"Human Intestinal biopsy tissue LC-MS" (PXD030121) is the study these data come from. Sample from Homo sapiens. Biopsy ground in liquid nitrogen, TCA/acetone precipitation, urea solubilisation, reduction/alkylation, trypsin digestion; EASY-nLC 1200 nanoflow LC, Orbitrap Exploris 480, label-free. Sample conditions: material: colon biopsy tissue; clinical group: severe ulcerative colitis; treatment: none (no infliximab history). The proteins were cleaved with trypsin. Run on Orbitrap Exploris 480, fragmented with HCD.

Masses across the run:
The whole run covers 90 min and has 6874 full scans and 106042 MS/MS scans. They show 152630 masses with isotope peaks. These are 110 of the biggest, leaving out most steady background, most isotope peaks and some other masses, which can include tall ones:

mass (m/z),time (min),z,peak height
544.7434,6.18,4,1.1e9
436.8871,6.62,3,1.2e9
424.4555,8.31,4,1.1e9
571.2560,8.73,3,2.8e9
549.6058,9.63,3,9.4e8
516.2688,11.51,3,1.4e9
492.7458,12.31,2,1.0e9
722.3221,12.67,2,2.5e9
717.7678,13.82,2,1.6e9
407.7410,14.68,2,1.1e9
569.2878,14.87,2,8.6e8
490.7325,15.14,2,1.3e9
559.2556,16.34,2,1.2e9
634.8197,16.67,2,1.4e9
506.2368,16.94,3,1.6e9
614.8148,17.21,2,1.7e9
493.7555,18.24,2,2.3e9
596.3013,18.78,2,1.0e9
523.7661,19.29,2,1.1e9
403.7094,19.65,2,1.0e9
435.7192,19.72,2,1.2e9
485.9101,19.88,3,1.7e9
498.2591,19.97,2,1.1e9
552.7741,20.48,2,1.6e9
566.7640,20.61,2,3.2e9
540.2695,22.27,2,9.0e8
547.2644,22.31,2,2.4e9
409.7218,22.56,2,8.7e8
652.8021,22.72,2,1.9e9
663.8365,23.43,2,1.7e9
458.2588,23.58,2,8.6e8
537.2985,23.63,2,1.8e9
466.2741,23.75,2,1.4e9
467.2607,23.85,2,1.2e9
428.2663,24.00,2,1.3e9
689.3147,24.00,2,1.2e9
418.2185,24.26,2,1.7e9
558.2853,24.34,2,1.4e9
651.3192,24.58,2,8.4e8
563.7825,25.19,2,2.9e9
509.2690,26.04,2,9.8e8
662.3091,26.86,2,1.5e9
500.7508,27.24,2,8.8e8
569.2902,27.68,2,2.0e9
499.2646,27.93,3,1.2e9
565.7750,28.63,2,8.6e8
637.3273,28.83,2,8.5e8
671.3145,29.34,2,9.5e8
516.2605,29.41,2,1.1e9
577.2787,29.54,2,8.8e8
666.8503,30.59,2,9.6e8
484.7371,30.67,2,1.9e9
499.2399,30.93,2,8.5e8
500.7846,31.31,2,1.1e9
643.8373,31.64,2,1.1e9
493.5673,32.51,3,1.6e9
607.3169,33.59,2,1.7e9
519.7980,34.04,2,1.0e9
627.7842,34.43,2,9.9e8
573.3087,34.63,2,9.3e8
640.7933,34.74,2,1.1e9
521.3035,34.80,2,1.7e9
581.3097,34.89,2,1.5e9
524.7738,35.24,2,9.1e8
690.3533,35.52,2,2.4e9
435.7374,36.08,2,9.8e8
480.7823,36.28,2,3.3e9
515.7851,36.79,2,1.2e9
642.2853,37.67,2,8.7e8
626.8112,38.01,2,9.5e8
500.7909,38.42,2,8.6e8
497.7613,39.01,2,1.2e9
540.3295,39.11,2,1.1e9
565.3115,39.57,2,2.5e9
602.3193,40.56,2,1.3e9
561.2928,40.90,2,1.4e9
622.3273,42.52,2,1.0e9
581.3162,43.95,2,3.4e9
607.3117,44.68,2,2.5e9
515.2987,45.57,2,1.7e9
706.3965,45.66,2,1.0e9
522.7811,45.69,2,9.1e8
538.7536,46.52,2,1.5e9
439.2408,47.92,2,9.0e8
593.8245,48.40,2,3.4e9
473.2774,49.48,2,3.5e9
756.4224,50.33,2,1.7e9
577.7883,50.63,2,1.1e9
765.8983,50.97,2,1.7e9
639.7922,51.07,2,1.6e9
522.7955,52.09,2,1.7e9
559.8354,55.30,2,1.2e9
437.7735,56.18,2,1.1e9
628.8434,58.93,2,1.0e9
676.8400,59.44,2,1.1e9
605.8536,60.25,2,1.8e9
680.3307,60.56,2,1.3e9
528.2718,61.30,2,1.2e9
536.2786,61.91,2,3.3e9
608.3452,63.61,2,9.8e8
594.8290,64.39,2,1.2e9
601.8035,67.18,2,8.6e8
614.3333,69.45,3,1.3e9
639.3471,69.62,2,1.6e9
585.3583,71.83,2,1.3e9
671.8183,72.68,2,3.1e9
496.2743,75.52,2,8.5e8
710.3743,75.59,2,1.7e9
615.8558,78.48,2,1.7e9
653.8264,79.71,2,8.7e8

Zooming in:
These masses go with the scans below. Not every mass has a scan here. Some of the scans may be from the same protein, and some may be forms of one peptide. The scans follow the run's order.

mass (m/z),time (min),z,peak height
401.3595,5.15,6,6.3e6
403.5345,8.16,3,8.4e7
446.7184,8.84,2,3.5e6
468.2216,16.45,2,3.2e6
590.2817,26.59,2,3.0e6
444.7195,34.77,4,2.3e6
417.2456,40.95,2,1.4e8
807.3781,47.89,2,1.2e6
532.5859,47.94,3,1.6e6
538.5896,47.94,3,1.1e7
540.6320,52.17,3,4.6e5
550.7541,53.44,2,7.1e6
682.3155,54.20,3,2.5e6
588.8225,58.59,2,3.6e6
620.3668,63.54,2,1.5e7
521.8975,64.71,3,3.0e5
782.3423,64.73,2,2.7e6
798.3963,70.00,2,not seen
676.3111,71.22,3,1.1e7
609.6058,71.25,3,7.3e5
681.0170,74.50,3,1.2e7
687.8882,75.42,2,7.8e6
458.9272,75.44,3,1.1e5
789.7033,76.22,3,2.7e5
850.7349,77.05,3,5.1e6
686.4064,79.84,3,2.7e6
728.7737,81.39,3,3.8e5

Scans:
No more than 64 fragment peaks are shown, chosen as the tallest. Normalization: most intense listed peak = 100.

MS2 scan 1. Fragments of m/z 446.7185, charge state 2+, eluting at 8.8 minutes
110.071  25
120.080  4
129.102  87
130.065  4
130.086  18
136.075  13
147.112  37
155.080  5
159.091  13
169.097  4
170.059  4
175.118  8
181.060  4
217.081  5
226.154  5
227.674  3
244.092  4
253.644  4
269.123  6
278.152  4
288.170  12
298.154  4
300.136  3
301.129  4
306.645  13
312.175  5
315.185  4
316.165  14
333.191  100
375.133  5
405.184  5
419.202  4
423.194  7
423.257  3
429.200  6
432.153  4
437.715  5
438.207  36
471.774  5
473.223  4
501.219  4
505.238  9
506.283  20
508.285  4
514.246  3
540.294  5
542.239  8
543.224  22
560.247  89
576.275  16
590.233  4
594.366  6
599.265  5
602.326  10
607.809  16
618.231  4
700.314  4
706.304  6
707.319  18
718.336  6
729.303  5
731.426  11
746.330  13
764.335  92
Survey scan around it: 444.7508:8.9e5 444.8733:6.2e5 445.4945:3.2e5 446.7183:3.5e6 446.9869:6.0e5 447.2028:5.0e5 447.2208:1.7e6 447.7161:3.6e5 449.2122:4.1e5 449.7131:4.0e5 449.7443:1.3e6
Match: KGMAGDWK (confidence 99%)
From: Sulfotransferase 1A3 (SULT1A3, P0DMM9) (or a close relative)
Peak identities: 129.102 y1-H2O, 130.086 y1-NH3, 147.112 y1, 159.091 W immonium, 169.097 b2-NH3, 244.092 AGD internal, 300.136 b3-NH3, 316.165 y2-NH3, 333.191 y2, 375.133 MAGD internal, 437.715 parent-H2O^2, 438.207 parent-NH3^2, 505.238 y4, 542.239 b6-H2O, 543.224 b6-NH3, 560.247 b6, 576.275 y5, 707.319 y6, 718.336 a7, 729.303 b7-NH3, 746.330 b7, 764.335 y7

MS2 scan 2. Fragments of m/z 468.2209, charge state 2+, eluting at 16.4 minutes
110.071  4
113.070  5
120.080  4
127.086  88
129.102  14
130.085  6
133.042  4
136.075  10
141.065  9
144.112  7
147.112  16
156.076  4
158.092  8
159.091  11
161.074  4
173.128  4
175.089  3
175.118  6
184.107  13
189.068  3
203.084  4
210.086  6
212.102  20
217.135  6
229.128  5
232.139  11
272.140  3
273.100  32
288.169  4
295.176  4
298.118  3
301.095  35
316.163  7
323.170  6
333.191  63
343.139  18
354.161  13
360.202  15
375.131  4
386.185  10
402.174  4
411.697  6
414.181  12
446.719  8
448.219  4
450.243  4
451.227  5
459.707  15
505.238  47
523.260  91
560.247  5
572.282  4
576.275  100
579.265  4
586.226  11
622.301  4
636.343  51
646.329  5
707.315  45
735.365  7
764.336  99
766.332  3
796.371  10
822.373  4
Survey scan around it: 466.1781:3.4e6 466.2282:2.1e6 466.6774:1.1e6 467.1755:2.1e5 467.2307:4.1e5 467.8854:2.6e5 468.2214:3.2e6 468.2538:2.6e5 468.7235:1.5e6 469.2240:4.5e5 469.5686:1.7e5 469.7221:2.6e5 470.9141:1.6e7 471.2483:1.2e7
Compared with scan 1, this peptide measures about 43.00 Da heavier. Recurring here: that scan's y1, y2, y4, y5, y6 and y7.
Match: K(carb)GMAGDWK (confidence 90%)
From: Sulfotransferase 1A3 (SULT1A3, P0DMM9) (or a close relative)
Peak identities: 129.102 y1-H2O, 130.085 y1-NH3, 144.112 a1, 147.112 y1, 159.091 W immonium, 161.074 GM-CO internal, 175.089 MA-CO internal, 189.068 GM internal, 203.084 MA internal, 212.102 b2-NH3, 229.128 b2, 316.163 y2-NH3, 333.191 y2, 343.139 b3-NH3, 354.161 y6^2, 375.131 MAGD internal, 414.181 b4-NH3, 448.219 y3, 459.707 parent-NH3^2, 505.238 y4, 576.275 y5, 586.226 b6-NH3, 707.315 y6, 764.336 y7

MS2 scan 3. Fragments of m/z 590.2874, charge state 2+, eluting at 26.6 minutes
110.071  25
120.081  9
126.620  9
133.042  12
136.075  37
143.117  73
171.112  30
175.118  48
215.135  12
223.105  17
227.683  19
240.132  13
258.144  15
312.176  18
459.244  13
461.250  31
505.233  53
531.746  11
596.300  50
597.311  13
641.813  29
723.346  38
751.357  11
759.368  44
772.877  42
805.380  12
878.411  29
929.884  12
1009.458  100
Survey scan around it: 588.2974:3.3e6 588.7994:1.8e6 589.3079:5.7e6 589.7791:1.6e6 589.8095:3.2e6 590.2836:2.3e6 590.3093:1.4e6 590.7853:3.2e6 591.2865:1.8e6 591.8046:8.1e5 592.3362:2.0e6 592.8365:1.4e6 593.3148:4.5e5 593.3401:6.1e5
Match: AVSYYHFHR (confidence 99%)
From: Sulfotransferase 1A3 (SULT1A3, P0DMM9)
Peak identities: 110.071 H immonium, 120.081 F immonium, 136.075 Y immonium, 143.117 a2, 171.112 b2, 175.118 y1, 240.132 b3-H2O, 258.144 b3, 312.176 y2, 459.244 y3, 505.233 y7^2, 596.300 y4, 759.368 y5, 1009.458 y7

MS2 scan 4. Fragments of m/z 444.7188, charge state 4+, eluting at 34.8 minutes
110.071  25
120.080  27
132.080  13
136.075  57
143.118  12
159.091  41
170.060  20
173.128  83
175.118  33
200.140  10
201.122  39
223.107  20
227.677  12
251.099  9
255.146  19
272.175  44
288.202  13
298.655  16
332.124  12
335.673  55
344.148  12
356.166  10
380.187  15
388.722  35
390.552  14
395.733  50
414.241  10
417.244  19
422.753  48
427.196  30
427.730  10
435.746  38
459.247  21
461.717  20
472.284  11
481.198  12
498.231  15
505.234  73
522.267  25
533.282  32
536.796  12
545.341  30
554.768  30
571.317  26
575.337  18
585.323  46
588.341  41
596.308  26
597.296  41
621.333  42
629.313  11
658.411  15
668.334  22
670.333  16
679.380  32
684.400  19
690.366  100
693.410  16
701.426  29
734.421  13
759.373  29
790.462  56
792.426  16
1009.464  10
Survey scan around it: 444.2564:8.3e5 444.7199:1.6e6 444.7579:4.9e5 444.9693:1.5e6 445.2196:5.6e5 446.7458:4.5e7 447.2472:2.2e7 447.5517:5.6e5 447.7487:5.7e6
Against scan 3, this peptide measures about 596.29 Da heavier. The peaks in common include scan 3's y1, y3, y4, y5, y7 and y7^2.
Match: (carb)-NPKDVAVSYYHFHR (confidence 55%) or NPK(carb)DVAVSYYHFHR (confidence 25%)
These differ only in where the modification sits.
From: Sulfotransferase 1A3 (SULT1A3, P0DMM9), if the peptide is right
Peak identities (best match): 110.071 H immonium, 120.080 F immonium, 136.075 Y immonium, 175.118 y1, 298.655 y4^2, 380.187 y5^2, 459.247 y3, 461.717 y6^2, 481.198 b4-NH3, 498.231 b4, 505.234 y7^2, 554.768 y8^2, 596.308 y4, 597.296 b5, 668.334 b6, 759.373 y5, 1009.464 y7

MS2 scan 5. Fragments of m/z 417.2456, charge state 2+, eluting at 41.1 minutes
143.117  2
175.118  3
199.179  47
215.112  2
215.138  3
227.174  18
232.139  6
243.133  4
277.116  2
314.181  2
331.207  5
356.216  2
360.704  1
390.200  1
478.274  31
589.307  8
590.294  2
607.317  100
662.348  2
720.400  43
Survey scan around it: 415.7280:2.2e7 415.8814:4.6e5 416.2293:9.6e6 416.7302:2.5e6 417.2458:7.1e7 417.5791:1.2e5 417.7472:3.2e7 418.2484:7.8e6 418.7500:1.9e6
Match: ILEFVGR (confidence 99%)
From: Sulfotransferase 1A3 (SULT1A3, P0DMM9) (or a close relative)
Peak identities: 175.118 y1, 199.179 a2, 215.112 y2-NH3, 215.138 LE-CO internal, 227.174 b2, 232.139 y2, 243.133 LE internal, 277.116 EF internal, 314.181 y3-NH3, 331.207 y3, 356.216 b3, 360.704 y6^2, 390.200 LEF internal, 478.274 y4, 589.307 y5-H2O, 590.294 y5-NH3, 607.317 y5, 720.400 y6

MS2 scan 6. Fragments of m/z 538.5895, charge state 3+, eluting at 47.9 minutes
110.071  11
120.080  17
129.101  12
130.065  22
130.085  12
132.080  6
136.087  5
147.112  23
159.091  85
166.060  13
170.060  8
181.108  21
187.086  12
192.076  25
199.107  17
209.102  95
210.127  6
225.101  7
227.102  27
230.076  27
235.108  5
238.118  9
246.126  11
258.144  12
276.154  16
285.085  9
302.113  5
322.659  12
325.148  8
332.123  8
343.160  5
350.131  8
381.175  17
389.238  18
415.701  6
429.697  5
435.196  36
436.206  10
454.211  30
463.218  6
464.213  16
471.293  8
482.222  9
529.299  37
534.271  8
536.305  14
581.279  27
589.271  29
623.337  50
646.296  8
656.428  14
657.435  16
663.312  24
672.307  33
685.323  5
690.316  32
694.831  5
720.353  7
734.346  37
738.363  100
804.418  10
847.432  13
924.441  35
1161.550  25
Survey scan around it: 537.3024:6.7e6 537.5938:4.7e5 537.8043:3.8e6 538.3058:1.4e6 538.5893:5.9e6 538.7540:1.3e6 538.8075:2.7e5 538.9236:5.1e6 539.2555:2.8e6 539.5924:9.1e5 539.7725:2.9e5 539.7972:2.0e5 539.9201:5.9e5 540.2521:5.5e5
Match: AHPEPGTWDSFLEK (confidence 99%)
From: Sulfotransferase 1A3 (SULT1A3, P0DMM9)
Peak identities: 110.071 H immonium, 120.080 F immonium, 129.101 y1-H2O, 130.085 y1-NH3, 147.112 y1, 159.091 W immonium, 181.108 a2, 199.107 PE-CO internal, 209.102 b2, 227.102 PE internal, 235.108 SF internal, 258.144 y2-H2O, 276.154 y2, 302.113 WD internal, 332.123 DSF-H2O internal, 350.131 DSF internal, 381.175 PEPG internal, 389.238 y3, 429.697 b8-H2O^2, 435.196 b4, 454.211 y7-NH3^2, 463.218 DSFL internal, 482.222 PEPGT internal, 536.305 y4, 581.279 y10-H2O^2, 589.271 b6, 623.337 y5, 646.296 y11-NH3^2, 672.307 b7-H2O, 690.316 b7, 720.353 y6-H2O, 738.363 y6, 924.441 y7, 1161.550 y10-H2O
Likely interfering peptide: DNLAEDIMR (2+), giving 230.076 b2, 343.160 b3, 534.271 y4, 663.312 y5, 734.346 y6, 847.432 y7

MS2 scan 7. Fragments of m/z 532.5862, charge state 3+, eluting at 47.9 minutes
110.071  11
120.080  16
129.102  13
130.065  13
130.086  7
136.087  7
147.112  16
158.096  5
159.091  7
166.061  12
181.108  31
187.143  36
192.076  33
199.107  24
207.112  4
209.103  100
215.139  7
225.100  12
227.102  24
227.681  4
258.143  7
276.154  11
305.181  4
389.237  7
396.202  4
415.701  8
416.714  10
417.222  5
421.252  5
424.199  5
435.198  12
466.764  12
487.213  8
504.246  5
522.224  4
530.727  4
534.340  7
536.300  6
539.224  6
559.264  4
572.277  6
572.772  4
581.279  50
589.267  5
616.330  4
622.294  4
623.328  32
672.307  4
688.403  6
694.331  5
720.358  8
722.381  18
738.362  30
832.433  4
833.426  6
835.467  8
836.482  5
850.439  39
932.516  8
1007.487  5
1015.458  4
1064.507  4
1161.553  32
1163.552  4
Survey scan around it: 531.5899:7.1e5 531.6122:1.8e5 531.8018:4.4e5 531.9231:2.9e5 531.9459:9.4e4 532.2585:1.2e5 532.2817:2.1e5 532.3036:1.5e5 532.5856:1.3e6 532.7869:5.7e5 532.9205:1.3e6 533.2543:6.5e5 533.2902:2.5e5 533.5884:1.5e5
Compared with scan 6, this peptide measures about 18.01 Da lighter. The peaks in common include that scan's b4, b6, y1, y2, y3, y4, y5 and y6. Shifted by that mass: scan 6's b7 to 672.307.
Match: AHPEPGT(-h2o)WDSFLEK (confidence 85%)
From: Sulfotransferase 1A3 (SULT1A3, P0DMM9)
Peak identities: 110.071 H immonium, 120.080 F immonium, 129.102 y1-H2O, 130.086 y1-NH3, 147.112 y1, 159.091 W immonium, 181.108 a2, 199.107 PE-CO internal, 209.103 b2, 227.102 PE internal, 258.143 y2-H2O, 276.154 y2, 389.237 y3, 424.199 PGT(-h2o)W internal, 435.198 b4, 487.213 b9^2, 504.246 y8^2, 530.727 b10^2, 536.300 y4, 539.224 PGT(-h2o)WD internal, 572.277 y10-H2O^2, 572.772 y10-NH3^2, 581.279 y10^2, 589.267 b6, 623.328 y5, 672.307 b7, 694.331 y12^2, 720.358 y6-H2O, 738.362 y6, 1007.487 y8, 1064.507 y9, 1161.553 y10

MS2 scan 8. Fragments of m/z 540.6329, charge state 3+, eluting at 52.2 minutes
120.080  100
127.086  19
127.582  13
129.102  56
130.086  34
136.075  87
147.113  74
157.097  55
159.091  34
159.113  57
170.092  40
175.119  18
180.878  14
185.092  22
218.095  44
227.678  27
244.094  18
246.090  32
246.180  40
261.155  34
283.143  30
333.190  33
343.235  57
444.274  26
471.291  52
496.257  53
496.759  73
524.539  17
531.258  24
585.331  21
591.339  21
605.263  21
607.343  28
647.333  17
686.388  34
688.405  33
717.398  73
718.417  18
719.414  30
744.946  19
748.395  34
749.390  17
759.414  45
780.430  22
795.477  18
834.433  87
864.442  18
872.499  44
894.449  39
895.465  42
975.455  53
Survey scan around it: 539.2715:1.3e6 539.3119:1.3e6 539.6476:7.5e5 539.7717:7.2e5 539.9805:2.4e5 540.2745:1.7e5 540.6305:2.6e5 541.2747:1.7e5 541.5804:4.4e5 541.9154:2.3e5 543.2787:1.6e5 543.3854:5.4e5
Match: SVTRPAFLYNPLNK (confidence 99%)
From: UPF0690 protein C1orf52 (C1orf52, Q8N6N3)
Peak identities: 120.080 F immonium, 129.102 y1-H2O, 130.086 y1-NH3, 136.075 Y immonium, 147.113 y1, 159.113 a2, 261.155 y2, 471.291 y4, 585.331 y5, 717.398 y12^2, 748.395 y6, 759.414 b7, 872.499 b8

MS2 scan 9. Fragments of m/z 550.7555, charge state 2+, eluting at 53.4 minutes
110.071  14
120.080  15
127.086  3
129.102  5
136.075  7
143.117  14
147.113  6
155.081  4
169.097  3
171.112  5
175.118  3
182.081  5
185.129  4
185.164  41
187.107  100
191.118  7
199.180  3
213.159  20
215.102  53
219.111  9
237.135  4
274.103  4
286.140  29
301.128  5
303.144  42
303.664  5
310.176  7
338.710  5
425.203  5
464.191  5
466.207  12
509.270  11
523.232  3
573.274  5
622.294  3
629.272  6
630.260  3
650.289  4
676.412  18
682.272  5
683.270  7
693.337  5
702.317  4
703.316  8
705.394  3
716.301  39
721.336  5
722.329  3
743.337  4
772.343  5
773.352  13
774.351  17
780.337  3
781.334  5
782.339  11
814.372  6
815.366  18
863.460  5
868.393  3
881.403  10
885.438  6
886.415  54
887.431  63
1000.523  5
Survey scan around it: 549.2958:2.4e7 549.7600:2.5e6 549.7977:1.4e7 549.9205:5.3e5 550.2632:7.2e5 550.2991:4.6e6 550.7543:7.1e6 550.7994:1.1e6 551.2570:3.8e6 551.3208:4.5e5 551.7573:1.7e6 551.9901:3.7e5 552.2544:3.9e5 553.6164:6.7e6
Match: DVAVSYYHF (confidence 99%)
From: Sulfotransferase 1A3 (SULT1A3, P0DMM9) (or a close relative)
Peak identities: 110.071 H immonium, 120.080 F immonium, 136.075 Y immonium, 143.117 VA-CO internal, 171.112 VA internal, 187.107 a2, 215.102 b2, 286.140 b3, 301.128 YH internal, 303.144 y2, 464.191 YYH internal, 466.207 y3, 629.272 y4, 716.301 y5, 815.366 y6, 868.393 y7-H2O, 886.415 y7

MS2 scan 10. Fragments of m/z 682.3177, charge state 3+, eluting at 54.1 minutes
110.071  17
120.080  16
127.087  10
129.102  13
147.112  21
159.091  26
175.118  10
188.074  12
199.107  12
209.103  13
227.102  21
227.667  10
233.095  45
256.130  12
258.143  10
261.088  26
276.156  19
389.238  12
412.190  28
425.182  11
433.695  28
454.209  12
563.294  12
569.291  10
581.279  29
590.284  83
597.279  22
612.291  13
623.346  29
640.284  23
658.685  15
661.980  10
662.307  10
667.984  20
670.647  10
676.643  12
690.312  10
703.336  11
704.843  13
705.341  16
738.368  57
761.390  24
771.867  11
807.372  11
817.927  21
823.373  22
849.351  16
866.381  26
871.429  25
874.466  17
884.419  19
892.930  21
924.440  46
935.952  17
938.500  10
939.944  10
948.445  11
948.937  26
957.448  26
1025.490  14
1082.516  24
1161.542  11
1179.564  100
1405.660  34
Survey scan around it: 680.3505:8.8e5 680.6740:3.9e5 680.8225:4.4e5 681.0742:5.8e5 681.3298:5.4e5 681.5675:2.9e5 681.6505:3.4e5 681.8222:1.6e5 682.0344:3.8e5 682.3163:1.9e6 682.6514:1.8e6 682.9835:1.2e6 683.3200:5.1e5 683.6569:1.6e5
Compared with scan 6, the neutral mass is about 431.18 Da heavier. Shared peaks include scan 6's y1, y2, y3, y5, y6 and y7. Moved by the same mass: that scan's b2 to 640.284 (b5 here), b4 to 866.381 (b7 here).
Match: MEK(carb)AHPEPGTWDSFLEK (confidence 90%)
From: Sulfotransferase 1A3 (SULT1A3, P0DMM9)
Peak identities: 110.071 H immonium, 120.080 F immonium, 129.102 y1-H2O, 147.112 y1, 159.091 W immonium, 199.107 PE-CO internal, 209.103 AH internal, 227.102 PE internal, 233.095 a2, 256.130 PGT internal, 258.143 y2-H2O, 261.088 b2, 276.156 y2, 389.238 y3, 425.182 b7-NH3^2, 433.695 b7^2, 454.209 y7-NH3^2, 581.279 y10-H2O^2, 590.284 y10^2, 612.291 a5, 623.346 y5, 640.284 b5, 676.643 parent-NH3^3, 703.336 y12^2, 738.368 y6, 771.867 y13^2, 807.372 y14^2, 849.351 b7-NH3, 866.381 b7, 884.419 y15-NH3^2, 892.930 y15^2, 924.440 y7, 948.445 y16-H2O^2, 948.937 y16-NH3^2, 957.448 y16^2, 1025.490 y8, 1082.516 y9, 1161.542 y10-H2O, 1179.564 y10, 1405.660 y12

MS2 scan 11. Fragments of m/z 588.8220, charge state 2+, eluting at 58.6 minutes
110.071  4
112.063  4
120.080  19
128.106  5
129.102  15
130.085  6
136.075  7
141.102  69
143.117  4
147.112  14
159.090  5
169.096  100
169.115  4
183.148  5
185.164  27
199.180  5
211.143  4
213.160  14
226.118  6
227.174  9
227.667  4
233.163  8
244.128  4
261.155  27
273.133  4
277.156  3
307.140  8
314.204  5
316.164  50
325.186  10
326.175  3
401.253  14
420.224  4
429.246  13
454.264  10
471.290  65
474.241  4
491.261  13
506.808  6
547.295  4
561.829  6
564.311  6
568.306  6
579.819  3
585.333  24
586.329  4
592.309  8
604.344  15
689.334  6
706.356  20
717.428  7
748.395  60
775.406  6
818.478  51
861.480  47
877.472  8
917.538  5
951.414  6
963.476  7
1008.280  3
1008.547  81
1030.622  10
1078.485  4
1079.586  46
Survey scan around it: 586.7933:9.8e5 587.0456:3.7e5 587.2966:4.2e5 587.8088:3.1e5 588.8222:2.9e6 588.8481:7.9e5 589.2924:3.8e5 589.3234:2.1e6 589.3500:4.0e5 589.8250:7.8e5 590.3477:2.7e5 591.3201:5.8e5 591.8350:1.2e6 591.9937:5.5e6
Against scan 8, the neutral mass is about 443.25 Da lighter. Shared peaks include that scan's y1, y2, y4, y5 and y6. Shifted by that mass: that scan's b7 to 316.164 (b3 here), b8 to 429.246 (b4 here).
Match: PAFLYNPLNK (confidence 99%)
From: UPF0690 protein C1orf52 (C1orf52, Q8N6N3)
Peak identities: 120.080 F immonium, 129.102 y1-H2O, 130.085 y1-NH3, 136.075 Y immonium, 141.102 a2, 147.112 y1, 169.096 b2, 183.148 PL-CO internal, 211.143 PL internal, 244.128 y2-NH3, 261.155 y2, 316.164 b3, 325.186 NPL internal, 401.253 a4, 429.246 b4, 454.264 y4-NH3, 471.290 y4, 568.306 y5-NH3, 579.819 parent-H2O^2, 585.333 y5, 592.309 b5, 706.356 b6, 748.395 y6, 861.480 y7, 1008.547 y8, 1079.586 y9

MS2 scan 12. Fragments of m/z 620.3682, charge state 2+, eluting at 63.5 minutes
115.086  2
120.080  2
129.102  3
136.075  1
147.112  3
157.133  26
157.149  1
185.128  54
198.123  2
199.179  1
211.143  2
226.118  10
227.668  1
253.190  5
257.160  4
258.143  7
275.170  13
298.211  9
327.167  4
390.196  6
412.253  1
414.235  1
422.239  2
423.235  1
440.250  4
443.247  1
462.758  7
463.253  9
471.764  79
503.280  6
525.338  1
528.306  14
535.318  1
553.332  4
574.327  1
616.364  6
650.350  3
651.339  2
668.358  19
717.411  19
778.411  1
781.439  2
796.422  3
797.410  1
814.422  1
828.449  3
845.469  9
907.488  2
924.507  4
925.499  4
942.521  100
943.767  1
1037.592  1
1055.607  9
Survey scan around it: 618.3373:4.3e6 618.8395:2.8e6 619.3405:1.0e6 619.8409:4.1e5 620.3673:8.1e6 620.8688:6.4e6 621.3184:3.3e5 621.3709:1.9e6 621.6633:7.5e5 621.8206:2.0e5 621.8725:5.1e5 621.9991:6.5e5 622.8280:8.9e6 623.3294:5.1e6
Match: ALLPQTLLDQK (confidence 99%)
From: Sulfotransferase 1A3 (SULT1A3, P0DMM9) (or a close relative)
Peak identities: 129.102 y1-H2O, 147.112 y1, 157.133 a2, 185.128 b2, 198.123 PQ-CO internal, 211.143 LP internal, 226.118 PQ internal, 257.160 y2-H2O, 258.143 y2-NH3, 275.170 y2, 298.211 b3, 327.167 PQT internal, 390.196 y3, 414.235 y7-H2O^2, 423.235 y7^2, 440.250 LPQT internal, 443.247 TLLD internal, 462.758 y8-H2O^2, 463.253 y8-NH3^2, 471.764 y8^2, 503.280 y4, 528.306 y9^2, 553.332 PQTLL internal, 616.364 y5, 668.358 PQTLLD internal, 717.411 y6, 828.449 y7-NH3, 845.469 y7, 924.507 y8-H2O, 925.499 y8-NH3, 942.521 y8, 1037.592 y9-H2O, 1055.607 y9

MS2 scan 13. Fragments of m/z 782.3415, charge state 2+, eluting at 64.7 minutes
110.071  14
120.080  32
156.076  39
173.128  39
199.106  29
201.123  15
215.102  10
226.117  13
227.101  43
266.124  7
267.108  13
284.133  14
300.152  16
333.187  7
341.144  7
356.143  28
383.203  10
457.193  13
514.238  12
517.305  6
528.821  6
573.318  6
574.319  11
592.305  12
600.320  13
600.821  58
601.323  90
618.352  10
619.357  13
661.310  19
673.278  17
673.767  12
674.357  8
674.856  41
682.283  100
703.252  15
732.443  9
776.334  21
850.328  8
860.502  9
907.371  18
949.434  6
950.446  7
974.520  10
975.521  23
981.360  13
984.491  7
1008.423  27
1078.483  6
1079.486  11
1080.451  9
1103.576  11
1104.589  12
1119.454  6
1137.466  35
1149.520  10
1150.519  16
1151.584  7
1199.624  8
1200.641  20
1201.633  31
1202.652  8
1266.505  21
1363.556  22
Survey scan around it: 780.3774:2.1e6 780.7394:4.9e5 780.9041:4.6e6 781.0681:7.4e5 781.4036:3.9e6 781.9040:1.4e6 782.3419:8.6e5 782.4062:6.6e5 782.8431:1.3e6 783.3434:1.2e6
Match: SLPEETMDFMVQH (confidence 99%)
From: Sulfotransferase 1A3 (SULT1A3, P0DMM9)
Peak identities: 110.071 H immonium, 120.080 F immonium, 156.076 y1, 173.128 a2, 199.106 PE-CO internal, 201.123 b2, 227.101 PE internal, 266.124 y2-H2O, 267.108 y2-NH3, 284.133 y2, 356.143 PEE internal, 383.203 y3, 457.193 PEET internal, 514.238 y4, 661.310 y5, 673.278 y11-H2O^2, 673.767 y11-NH3^2, 682.283 y11^2, 703.252 PEETMD internal, 776.334 y6, 907.371 y7, 1008.423 y8, 1119.454 y9-H2O, 1137.466 y9, 1266.505 y10, 1363.556 y11

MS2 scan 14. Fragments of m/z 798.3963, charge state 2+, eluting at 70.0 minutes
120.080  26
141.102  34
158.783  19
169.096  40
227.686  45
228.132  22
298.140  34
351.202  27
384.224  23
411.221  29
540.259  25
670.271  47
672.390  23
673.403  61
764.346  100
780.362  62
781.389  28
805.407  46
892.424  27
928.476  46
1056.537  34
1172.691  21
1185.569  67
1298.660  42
Match: PAELEQFESTIGFK (confidence 90%)
From: Band 4.1-like protein 2 (EPB41L2, O43491)
Peak identities: 120.080 F immonium, 141.102 a2, 169.096 b2, 298.140 b3, 351.202 y3, 411.221 b4, 540.259 b5, 928.476 y8, 1056.537 y9, 1185.569 y10, 1298.660 y11

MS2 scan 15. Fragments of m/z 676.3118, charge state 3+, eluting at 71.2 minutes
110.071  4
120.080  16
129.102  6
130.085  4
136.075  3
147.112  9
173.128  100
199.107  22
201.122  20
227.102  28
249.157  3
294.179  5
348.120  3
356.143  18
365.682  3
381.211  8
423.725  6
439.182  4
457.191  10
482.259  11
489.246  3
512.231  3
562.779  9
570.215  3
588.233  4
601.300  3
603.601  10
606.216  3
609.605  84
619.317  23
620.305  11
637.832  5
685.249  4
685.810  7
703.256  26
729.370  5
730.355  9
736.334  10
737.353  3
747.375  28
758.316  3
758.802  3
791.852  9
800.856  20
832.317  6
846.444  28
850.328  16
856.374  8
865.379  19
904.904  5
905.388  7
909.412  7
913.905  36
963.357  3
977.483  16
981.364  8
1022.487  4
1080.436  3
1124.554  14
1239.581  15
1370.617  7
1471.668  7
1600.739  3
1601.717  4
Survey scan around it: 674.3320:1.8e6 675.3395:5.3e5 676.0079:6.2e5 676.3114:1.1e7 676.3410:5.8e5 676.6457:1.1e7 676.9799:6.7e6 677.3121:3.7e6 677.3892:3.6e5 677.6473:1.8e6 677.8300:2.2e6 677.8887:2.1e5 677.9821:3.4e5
Compared with scan 13, the neutral mass is about 463.25 Da heavier. Recurring here: that scan's b2. Shifted by that mass: that scan's y1 to 619.317 (y5 here), y2 to 747.375 (y6 here), y3 to 846.444 (y7 here), y4 to 977.483 (y8 here), y5 to 1124.554 (y9 here).
Match: SLPEETMDFMVQHTSFK (confidence 99%)
From: Sulfotransferase 1A3 (SULT1A3, P0DMM9)
Peak identities: 110.071 H immonium, 120.080 F immonium, 129.102 y1-H2O, 130.085 y1-NH3, 147.112 y1, 173.128 a2, 199.107 PE-CO internal, 201.122 b2, 227.102 PE internal, 294.179 y2, 348.120 TMD internal, 356.143 PEE internal, 365.682 y6-NH3^2, 381.211 y3, 423.725 y7^2, 457.191 PEET internal, 482.259 y4, 489.246 y8^2, 562.779 y9^2, 588.233 PEETM internal, 609.605 y15^3, 619.317 y5, 685.810 y11^2, 703.256 PEETMD internal, 729.370 y6-H2O, 730.355 y6-NH3, 736.334 y12^2, 747.375 y6, 791.852 y13-H2O^2, 800.856 y13^2, 846.444 y7, 856.374 y14-H2O^2, 865.379 y14^2, 904.904 y15-H2O^2, 905.388 y15-NH3^2, 913.905 y15^2, 977.483 y8, 1124.554 y9, 1239.581 y10, 1370.617 y11, 1471.668 y12

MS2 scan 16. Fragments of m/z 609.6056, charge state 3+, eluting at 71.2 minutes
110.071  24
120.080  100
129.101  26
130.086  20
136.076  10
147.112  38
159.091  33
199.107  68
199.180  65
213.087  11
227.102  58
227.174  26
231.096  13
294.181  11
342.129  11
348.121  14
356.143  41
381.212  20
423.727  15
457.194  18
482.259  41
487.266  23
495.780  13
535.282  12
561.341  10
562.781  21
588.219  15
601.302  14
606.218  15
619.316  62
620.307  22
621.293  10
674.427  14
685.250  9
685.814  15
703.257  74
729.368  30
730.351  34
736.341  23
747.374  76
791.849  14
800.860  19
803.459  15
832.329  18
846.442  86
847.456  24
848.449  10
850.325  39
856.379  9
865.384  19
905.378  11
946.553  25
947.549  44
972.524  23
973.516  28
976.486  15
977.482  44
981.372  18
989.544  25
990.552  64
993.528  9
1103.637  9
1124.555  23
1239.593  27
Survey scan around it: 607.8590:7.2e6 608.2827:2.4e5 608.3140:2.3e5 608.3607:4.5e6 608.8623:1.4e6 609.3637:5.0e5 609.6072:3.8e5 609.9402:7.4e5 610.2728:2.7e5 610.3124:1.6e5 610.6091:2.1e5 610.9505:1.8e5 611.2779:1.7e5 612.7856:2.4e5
Relative to scan 15, this peptide measures about 200.12 Da lighter. Shared peaks include that scan's y8, y9, y9^2, y10, y11^2, y12^2, y13^2 and y14^2.
Match: PEETMDFMVQHTSFK (confidence 99%)
From: Sulfotransferase 1A3 (SULT1A3, P0DMM9)
Peak identities: 110.071 H immonium, 120.080 F immonium, 129.101 y1-H2O, 130.086 y1-NH3, 147.112 y1, 199.107 a2, 213.087 ET-H2O internal, 227.102 b2, 231.096 ET internal, 294.181 y2, 348.121 TMD internal, 356.143 b3, 381.212 y3, 423.727 y7^2, 457.194 b4, 482.259 y4, 562.781 y9^2, 601.302 y5-H2O, 619.316 y5, 685.250 b6-H2O, 685.814 y11^2, 703.257 b6, 729.368 y6-H2O, 730.351 y6-NH3, 736.341 y12^2, 747.374 y6, 791.849 y13-H2O^2, 800.860 y13^2, 832.329 b7-H2O, 846.442 y7, 850.325 b7, 856.379 y14-H2O^2, 865.384 y14^2, 977.482 y8, 981.372 b8, 1124.555 y9, 1239.593 y10

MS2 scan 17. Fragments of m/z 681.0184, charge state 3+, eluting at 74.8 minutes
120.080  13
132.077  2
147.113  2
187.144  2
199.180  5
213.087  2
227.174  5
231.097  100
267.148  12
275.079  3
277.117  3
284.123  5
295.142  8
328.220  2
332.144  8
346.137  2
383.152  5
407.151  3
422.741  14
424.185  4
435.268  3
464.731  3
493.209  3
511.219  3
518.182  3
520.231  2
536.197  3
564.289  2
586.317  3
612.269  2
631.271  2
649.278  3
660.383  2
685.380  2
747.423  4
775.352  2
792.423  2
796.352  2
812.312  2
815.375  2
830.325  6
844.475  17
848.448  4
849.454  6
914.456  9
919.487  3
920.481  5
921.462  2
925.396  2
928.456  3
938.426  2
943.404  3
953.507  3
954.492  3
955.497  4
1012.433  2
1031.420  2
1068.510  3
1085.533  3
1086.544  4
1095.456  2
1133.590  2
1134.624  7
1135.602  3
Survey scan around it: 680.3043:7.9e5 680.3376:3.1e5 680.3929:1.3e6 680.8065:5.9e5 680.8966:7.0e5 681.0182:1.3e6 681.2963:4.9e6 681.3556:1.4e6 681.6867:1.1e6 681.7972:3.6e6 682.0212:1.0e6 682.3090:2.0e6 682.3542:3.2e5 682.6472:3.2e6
Match: VPFLEVNDPGEPSGLETLK (confidence 90%)
From: Sulfotransferase 1A3 (SULT1A3, P0DMM9)
Peak identities: 120.080 F immonium, 147.113 y1, 422.741 y8^2, 564.289 y11^2, 586.317 b5, 660.383 y6, 685.380 b6, 747.423 y7, 844.475 y8, 914.456 b8, 955.497 y9-H2O, 1068.510 b10

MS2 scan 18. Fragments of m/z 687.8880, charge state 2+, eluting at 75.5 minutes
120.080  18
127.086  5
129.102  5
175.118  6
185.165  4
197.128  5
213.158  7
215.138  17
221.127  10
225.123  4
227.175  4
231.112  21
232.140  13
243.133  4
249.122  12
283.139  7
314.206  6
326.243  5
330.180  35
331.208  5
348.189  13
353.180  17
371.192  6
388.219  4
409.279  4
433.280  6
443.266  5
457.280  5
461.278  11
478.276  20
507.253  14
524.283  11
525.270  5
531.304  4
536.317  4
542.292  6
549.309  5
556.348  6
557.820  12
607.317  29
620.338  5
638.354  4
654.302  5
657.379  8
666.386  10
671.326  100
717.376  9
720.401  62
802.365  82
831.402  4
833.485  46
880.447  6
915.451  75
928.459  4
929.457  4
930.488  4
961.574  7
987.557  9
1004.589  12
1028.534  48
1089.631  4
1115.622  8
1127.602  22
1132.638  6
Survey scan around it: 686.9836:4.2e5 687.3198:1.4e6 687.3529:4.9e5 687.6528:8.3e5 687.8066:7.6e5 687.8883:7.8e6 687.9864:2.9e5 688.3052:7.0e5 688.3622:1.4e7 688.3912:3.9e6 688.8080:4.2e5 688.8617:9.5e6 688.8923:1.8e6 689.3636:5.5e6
Against scan 5, the neutral mass is about 541.28 Da heavier. Recurring here: that scan's y1, y2, y3, y4, y5 and y6.
Match: EIQK(carb)ILEFVGR (confidence 90%)
From: Sulfotransferase 1A3 (SULT1A3, P0DMM9) (or a close relative)
Peak identities: 120.080 F immonium, 175.118 y1, 215.138 a2, 225.123 b2-H2O, 232.140 y2, 243.133 b2, 331.208 y3, 353.180 b3-H2O, 371.192 b3, 478.276 y4, 524.283 b4-H2O, 525.270 b4-NH3, 542.292 b4, 557.820 y9-H2O^2, 607.317 y5, 638.354 b5-NH3, 720.401 y6, 833.485 y7, 987.557 y8-NH3, 1004.589 y8, 1115.622 y9-NH3, 1132.638 y9

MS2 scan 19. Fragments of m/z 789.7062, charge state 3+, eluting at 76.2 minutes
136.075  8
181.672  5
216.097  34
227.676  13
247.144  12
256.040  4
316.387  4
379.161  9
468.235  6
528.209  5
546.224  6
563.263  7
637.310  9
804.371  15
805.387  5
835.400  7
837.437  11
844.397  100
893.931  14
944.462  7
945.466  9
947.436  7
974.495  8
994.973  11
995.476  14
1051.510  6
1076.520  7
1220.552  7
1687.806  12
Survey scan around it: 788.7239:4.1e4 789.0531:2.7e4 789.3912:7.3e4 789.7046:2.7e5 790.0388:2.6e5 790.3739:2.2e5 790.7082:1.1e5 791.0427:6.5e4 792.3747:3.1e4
Match: TNYTTVPQELMDHSISPFMR (confidence 90%)
From: Sulfotransferase 1A3 (SULT1A3, P0DMM9)
Peak identities: 136.075 Y immonium, 216.097 b2, 379.161 b3, 637.310 y5, 835.400 y14-H2O^2, 837.437 y7, 844.397 y14^2, 893.931 y15^2, 944.462 y16^2, 974.495 y8, 994.973 y17^2, 995.476 y17^2 13C, 1076.520 y18^2, 1220.552 y10, 1687.806 y14

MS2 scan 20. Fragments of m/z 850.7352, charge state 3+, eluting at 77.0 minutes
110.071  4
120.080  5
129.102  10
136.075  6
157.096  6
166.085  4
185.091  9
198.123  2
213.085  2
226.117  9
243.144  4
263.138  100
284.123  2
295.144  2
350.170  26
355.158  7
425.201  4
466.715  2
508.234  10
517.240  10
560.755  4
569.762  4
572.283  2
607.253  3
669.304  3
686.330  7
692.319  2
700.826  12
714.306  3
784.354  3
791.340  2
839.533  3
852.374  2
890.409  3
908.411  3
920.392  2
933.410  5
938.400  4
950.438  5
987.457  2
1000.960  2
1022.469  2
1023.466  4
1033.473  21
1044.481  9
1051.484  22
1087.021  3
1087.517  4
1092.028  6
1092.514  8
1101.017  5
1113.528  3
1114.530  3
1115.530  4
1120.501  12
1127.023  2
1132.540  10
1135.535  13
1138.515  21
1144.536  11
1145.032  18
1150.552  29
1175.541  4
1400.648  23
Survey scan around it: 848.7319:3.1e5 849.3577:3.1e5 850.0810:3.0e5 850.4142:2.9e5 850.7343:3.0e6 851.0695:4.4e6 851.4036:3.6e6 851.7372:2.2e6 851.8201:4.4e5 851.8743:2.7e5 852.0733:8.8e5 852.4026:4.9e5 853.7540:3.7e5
Match: KNPMTNYTTVPQELMDHSISPF (confidence 99%)
From: Sulfotransferase 1A3 (SULT1A3, P0DMM9)
Peak identities: 110.071 H immonium, 120.080 F immonium, 136.075 Y immonium, 157.096 SP-CO internal, 166.085 y1, 185.091 SP internal, 226.117 b2-NH3, 243.144 b2, 263.138 y2, 350.170 y3, 355.158 PQE internal, 425.201 b7^2, 466.715 b8-H2O^2, 517.240 b9-H2O^2, 572.283 b5, 607.253 PMTNY internal, 669.304 b6-NH3, 686.330 b6, 692.319 y12-NH3^2, 700.826 y12^2, 714.306 PQELMD internal, 784.354 y7-H2O, 933.410 y8, 950.438 b8, 1000.960 b17^2, 1033.473 b9-H2O, 1044.481 b18^2, 1051.484 b9, 1092.514 b19-NH3^2, 1101.017 b19^2, 1132.540 b10-H2O, 1135.535 b20-H2O^2, 1144.536 b20^2, 1145.032 b20^2 13C, 1150.552 b10, 1175.541 y10, 1400.648 y12

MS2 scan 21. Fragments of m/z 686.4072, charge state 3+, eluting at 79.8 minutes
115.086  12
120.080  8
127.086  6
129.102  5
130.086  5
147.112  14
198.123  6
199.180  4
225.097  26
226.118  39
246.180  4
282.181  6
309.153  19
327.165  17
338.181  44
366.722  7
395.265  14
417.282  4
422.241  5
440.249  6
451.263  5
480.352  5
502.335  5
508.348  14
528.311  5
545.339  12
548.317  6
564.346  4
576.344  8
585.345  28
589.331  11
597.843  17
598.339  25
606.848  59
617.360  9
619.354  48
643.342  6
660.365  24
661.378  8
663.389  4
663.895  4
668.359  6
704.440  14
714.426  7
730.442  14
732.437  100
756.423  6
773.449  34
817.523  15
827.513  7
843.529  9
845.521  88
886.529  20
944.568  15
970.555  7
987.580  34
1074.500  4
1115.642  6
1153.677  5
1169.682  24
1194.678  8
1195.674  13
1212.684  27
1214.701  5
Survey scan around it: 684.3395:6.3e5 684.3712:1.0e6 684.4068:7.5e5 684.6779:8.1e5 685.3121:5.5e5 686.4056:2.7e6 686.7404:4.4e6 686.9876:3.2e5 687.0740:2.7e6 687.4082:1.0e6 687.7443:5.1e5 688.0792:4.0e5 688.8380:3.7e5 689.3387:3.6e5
Match: SHLPLALLPQTLLDQK(carb)VK (confidence 90%)
From: Sulfotransferase 1A3 (SULT1A3, P0DMM9)
Peak identities: 129.102 y1-H2O, 130.086 y1-NH3, 147.112 y1, 198.123 PQ-CO internal, 225.097 b2, 226.118 PQ internal, 246.180 y2, 282.181 PLA internal, 309.153 PQT-H2O internal, 327.165 PQT internal, 338.181 b3, 366.722 b7^2, 395.265 LPLA internal, 417.282 y3, 440.249 LPQT internal, 508.348 PLALL internal, 528.311 y4-NH3, 545.339 y4, 548.317 b5, 597.843 y10-H2O^2, 598.339 y10-NH3^2, 606.848 y10^2, 619.354 b6, 643.342 y5-NH3, 660.365 y5, 663.389 y11^2, 663.895 y11^2 13C, 668.359 PQTLLD internal, 704.440 a7, 714.426 b7-H2O, 732.437 b7, 756.423 y6-NH3, 773.449 y6, 817.523 a8, 827.513 b8-H2O, 845.521 b8, 886.529 y7, 970.555 y8-NH3, 987.580 y8, 1115.642 y9, 1153.677 b11-H2O, 1194.678 y10-H2O, 1212.684 y10

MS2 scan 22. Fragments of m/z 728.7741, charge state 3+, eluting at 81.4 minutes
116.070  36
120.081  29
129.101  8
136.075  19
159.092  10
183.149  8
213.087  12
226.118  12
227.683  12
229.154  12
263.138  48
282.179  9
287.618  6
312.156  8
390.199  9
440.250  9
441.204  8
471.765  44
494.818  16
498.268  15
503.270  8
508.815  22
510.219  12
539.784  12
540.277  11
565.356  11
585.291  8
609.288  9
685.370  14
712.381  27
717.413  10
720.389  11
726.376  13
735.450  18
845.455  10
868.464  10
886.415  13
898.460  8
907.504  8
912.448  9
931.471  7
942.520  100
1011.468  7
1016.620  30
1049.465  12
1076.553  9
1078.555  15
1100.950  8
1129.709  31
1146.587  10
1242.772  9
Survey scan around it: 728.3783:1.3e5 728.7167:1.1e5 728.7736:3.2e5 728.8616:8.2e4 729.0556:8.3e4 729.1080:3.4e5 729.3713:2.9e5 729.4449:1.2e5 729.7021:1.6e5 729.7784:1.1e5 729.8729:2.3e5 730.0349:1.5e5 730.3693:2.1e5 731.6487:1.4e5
Match: LIK(carb)SHLPLALLPQTLLDQK (confidence 35%)
From: Sulfotransferase 1A3 (SULT1A3, P0DMM9), if the peptide is right
Peak identities: 129.101 y1-H2O, 282.179 PLA internal, 390.199 y3, 440.250 LPQT internal, 471.765 y8^2, 508.815 b9^2, 565.356 b10^2, 717.413 y6, 735.450 b6, 942.520 y8, 1016.620 b9, 1129.709 b10

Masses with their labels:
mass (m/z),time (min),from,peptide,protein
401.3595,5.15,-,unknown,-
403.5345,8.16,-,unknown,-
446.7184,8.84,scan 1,KGMAGDWK,SULT1A3 (or a close relative)
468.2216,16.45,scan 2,K(carb)GMAGDWK,SULT1A3 (or a close relative)
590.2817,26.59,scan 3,AVSYYHFHR,SULT1A3
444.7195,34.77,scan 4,(carb)-NPKDVAVSYYHFHR (uncertain),"SULT1A3, if the peptide is right"
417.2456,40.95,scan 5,ILEFVGR,SULT1A3 (or a close relative)
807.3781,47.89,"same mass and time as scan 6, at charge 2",AHPEPGTWDSFLEK,SULT1A3
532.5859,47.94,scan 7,AHPEPGT(-h2o)WDSFLEK,SULT1A3
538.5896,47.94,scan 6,AHPEPGTWDSFLEK,SULT1A3
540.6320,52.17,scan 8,SVTRPAFLYNPLNK,C1orf52
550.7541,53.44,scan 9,DVAVSYYHF,SULT1A3 (or a close relative)
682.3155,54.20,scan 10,MEK(carb)AHPEPGTWDSFLEK,SULT1A3
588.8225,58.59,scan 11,PAFLYNPLNK,C1orf52
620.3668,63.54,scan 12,ALLPQTLLDQK,SULT1A3 (or a close relative)
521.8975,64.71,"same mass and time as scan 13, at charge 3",SLPEETMDFMVQH,SULT1A3
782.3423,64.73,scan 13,SLPEETMDFMVQH,SULT1A3
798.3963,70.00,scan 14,PAELEQFESTIGFK,EPB41L2
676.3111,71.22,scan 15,SLPEETMDFMVQHTSFK,SULT1A3
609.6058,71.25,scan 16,PEETMDFMVQHTSFK,SULT1A3
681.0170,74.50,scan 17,VPFLEVNDPGEPSGLETLK,SULT1A3
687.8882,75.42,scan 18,EIQK(carb)ILEFVGR,SULT1A3 (or a close relative)
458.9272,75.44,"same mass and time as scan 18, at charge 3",EIQK(carb)ILEFVGR,SULT1A3 (or a close relative)
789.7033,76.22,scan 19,TNYTTVPQELMDHSISPFMR,SULT1A3
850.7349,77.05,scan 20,KNPMTNYTTVPQELMDHSISPF,SULT1A3
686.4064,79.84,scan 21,SHLPLALLPQTLLDQK(carb)VK,SULT1A3
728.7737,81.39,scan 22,LIK(carb)SHLPLALLPQTLLDQK (only a guess),"SULT1A3, if the peptide is right"

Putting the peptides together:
- Scans 1, 2, 3, 5, 6, 7, 9, 10, 12, 13, 15, 16, 17, 18, 19, 20 and 21: 15 peptides of Sulfotransferase 1A3 (SULT1A3, P0DMM9). These scans cover residues 79-97, 107-124, 134-161, 203-230 and 234-265 of its 295 residues. 5 of the peptides could also come from a close relative. Scans 4 and 22 may belong here too.
- Scans 8 and 11: 2 peptides of UPF0690 protein C1orf52 (C1orf52, Q8N6N3). These scans cover residues 65-78 of its 182 residues.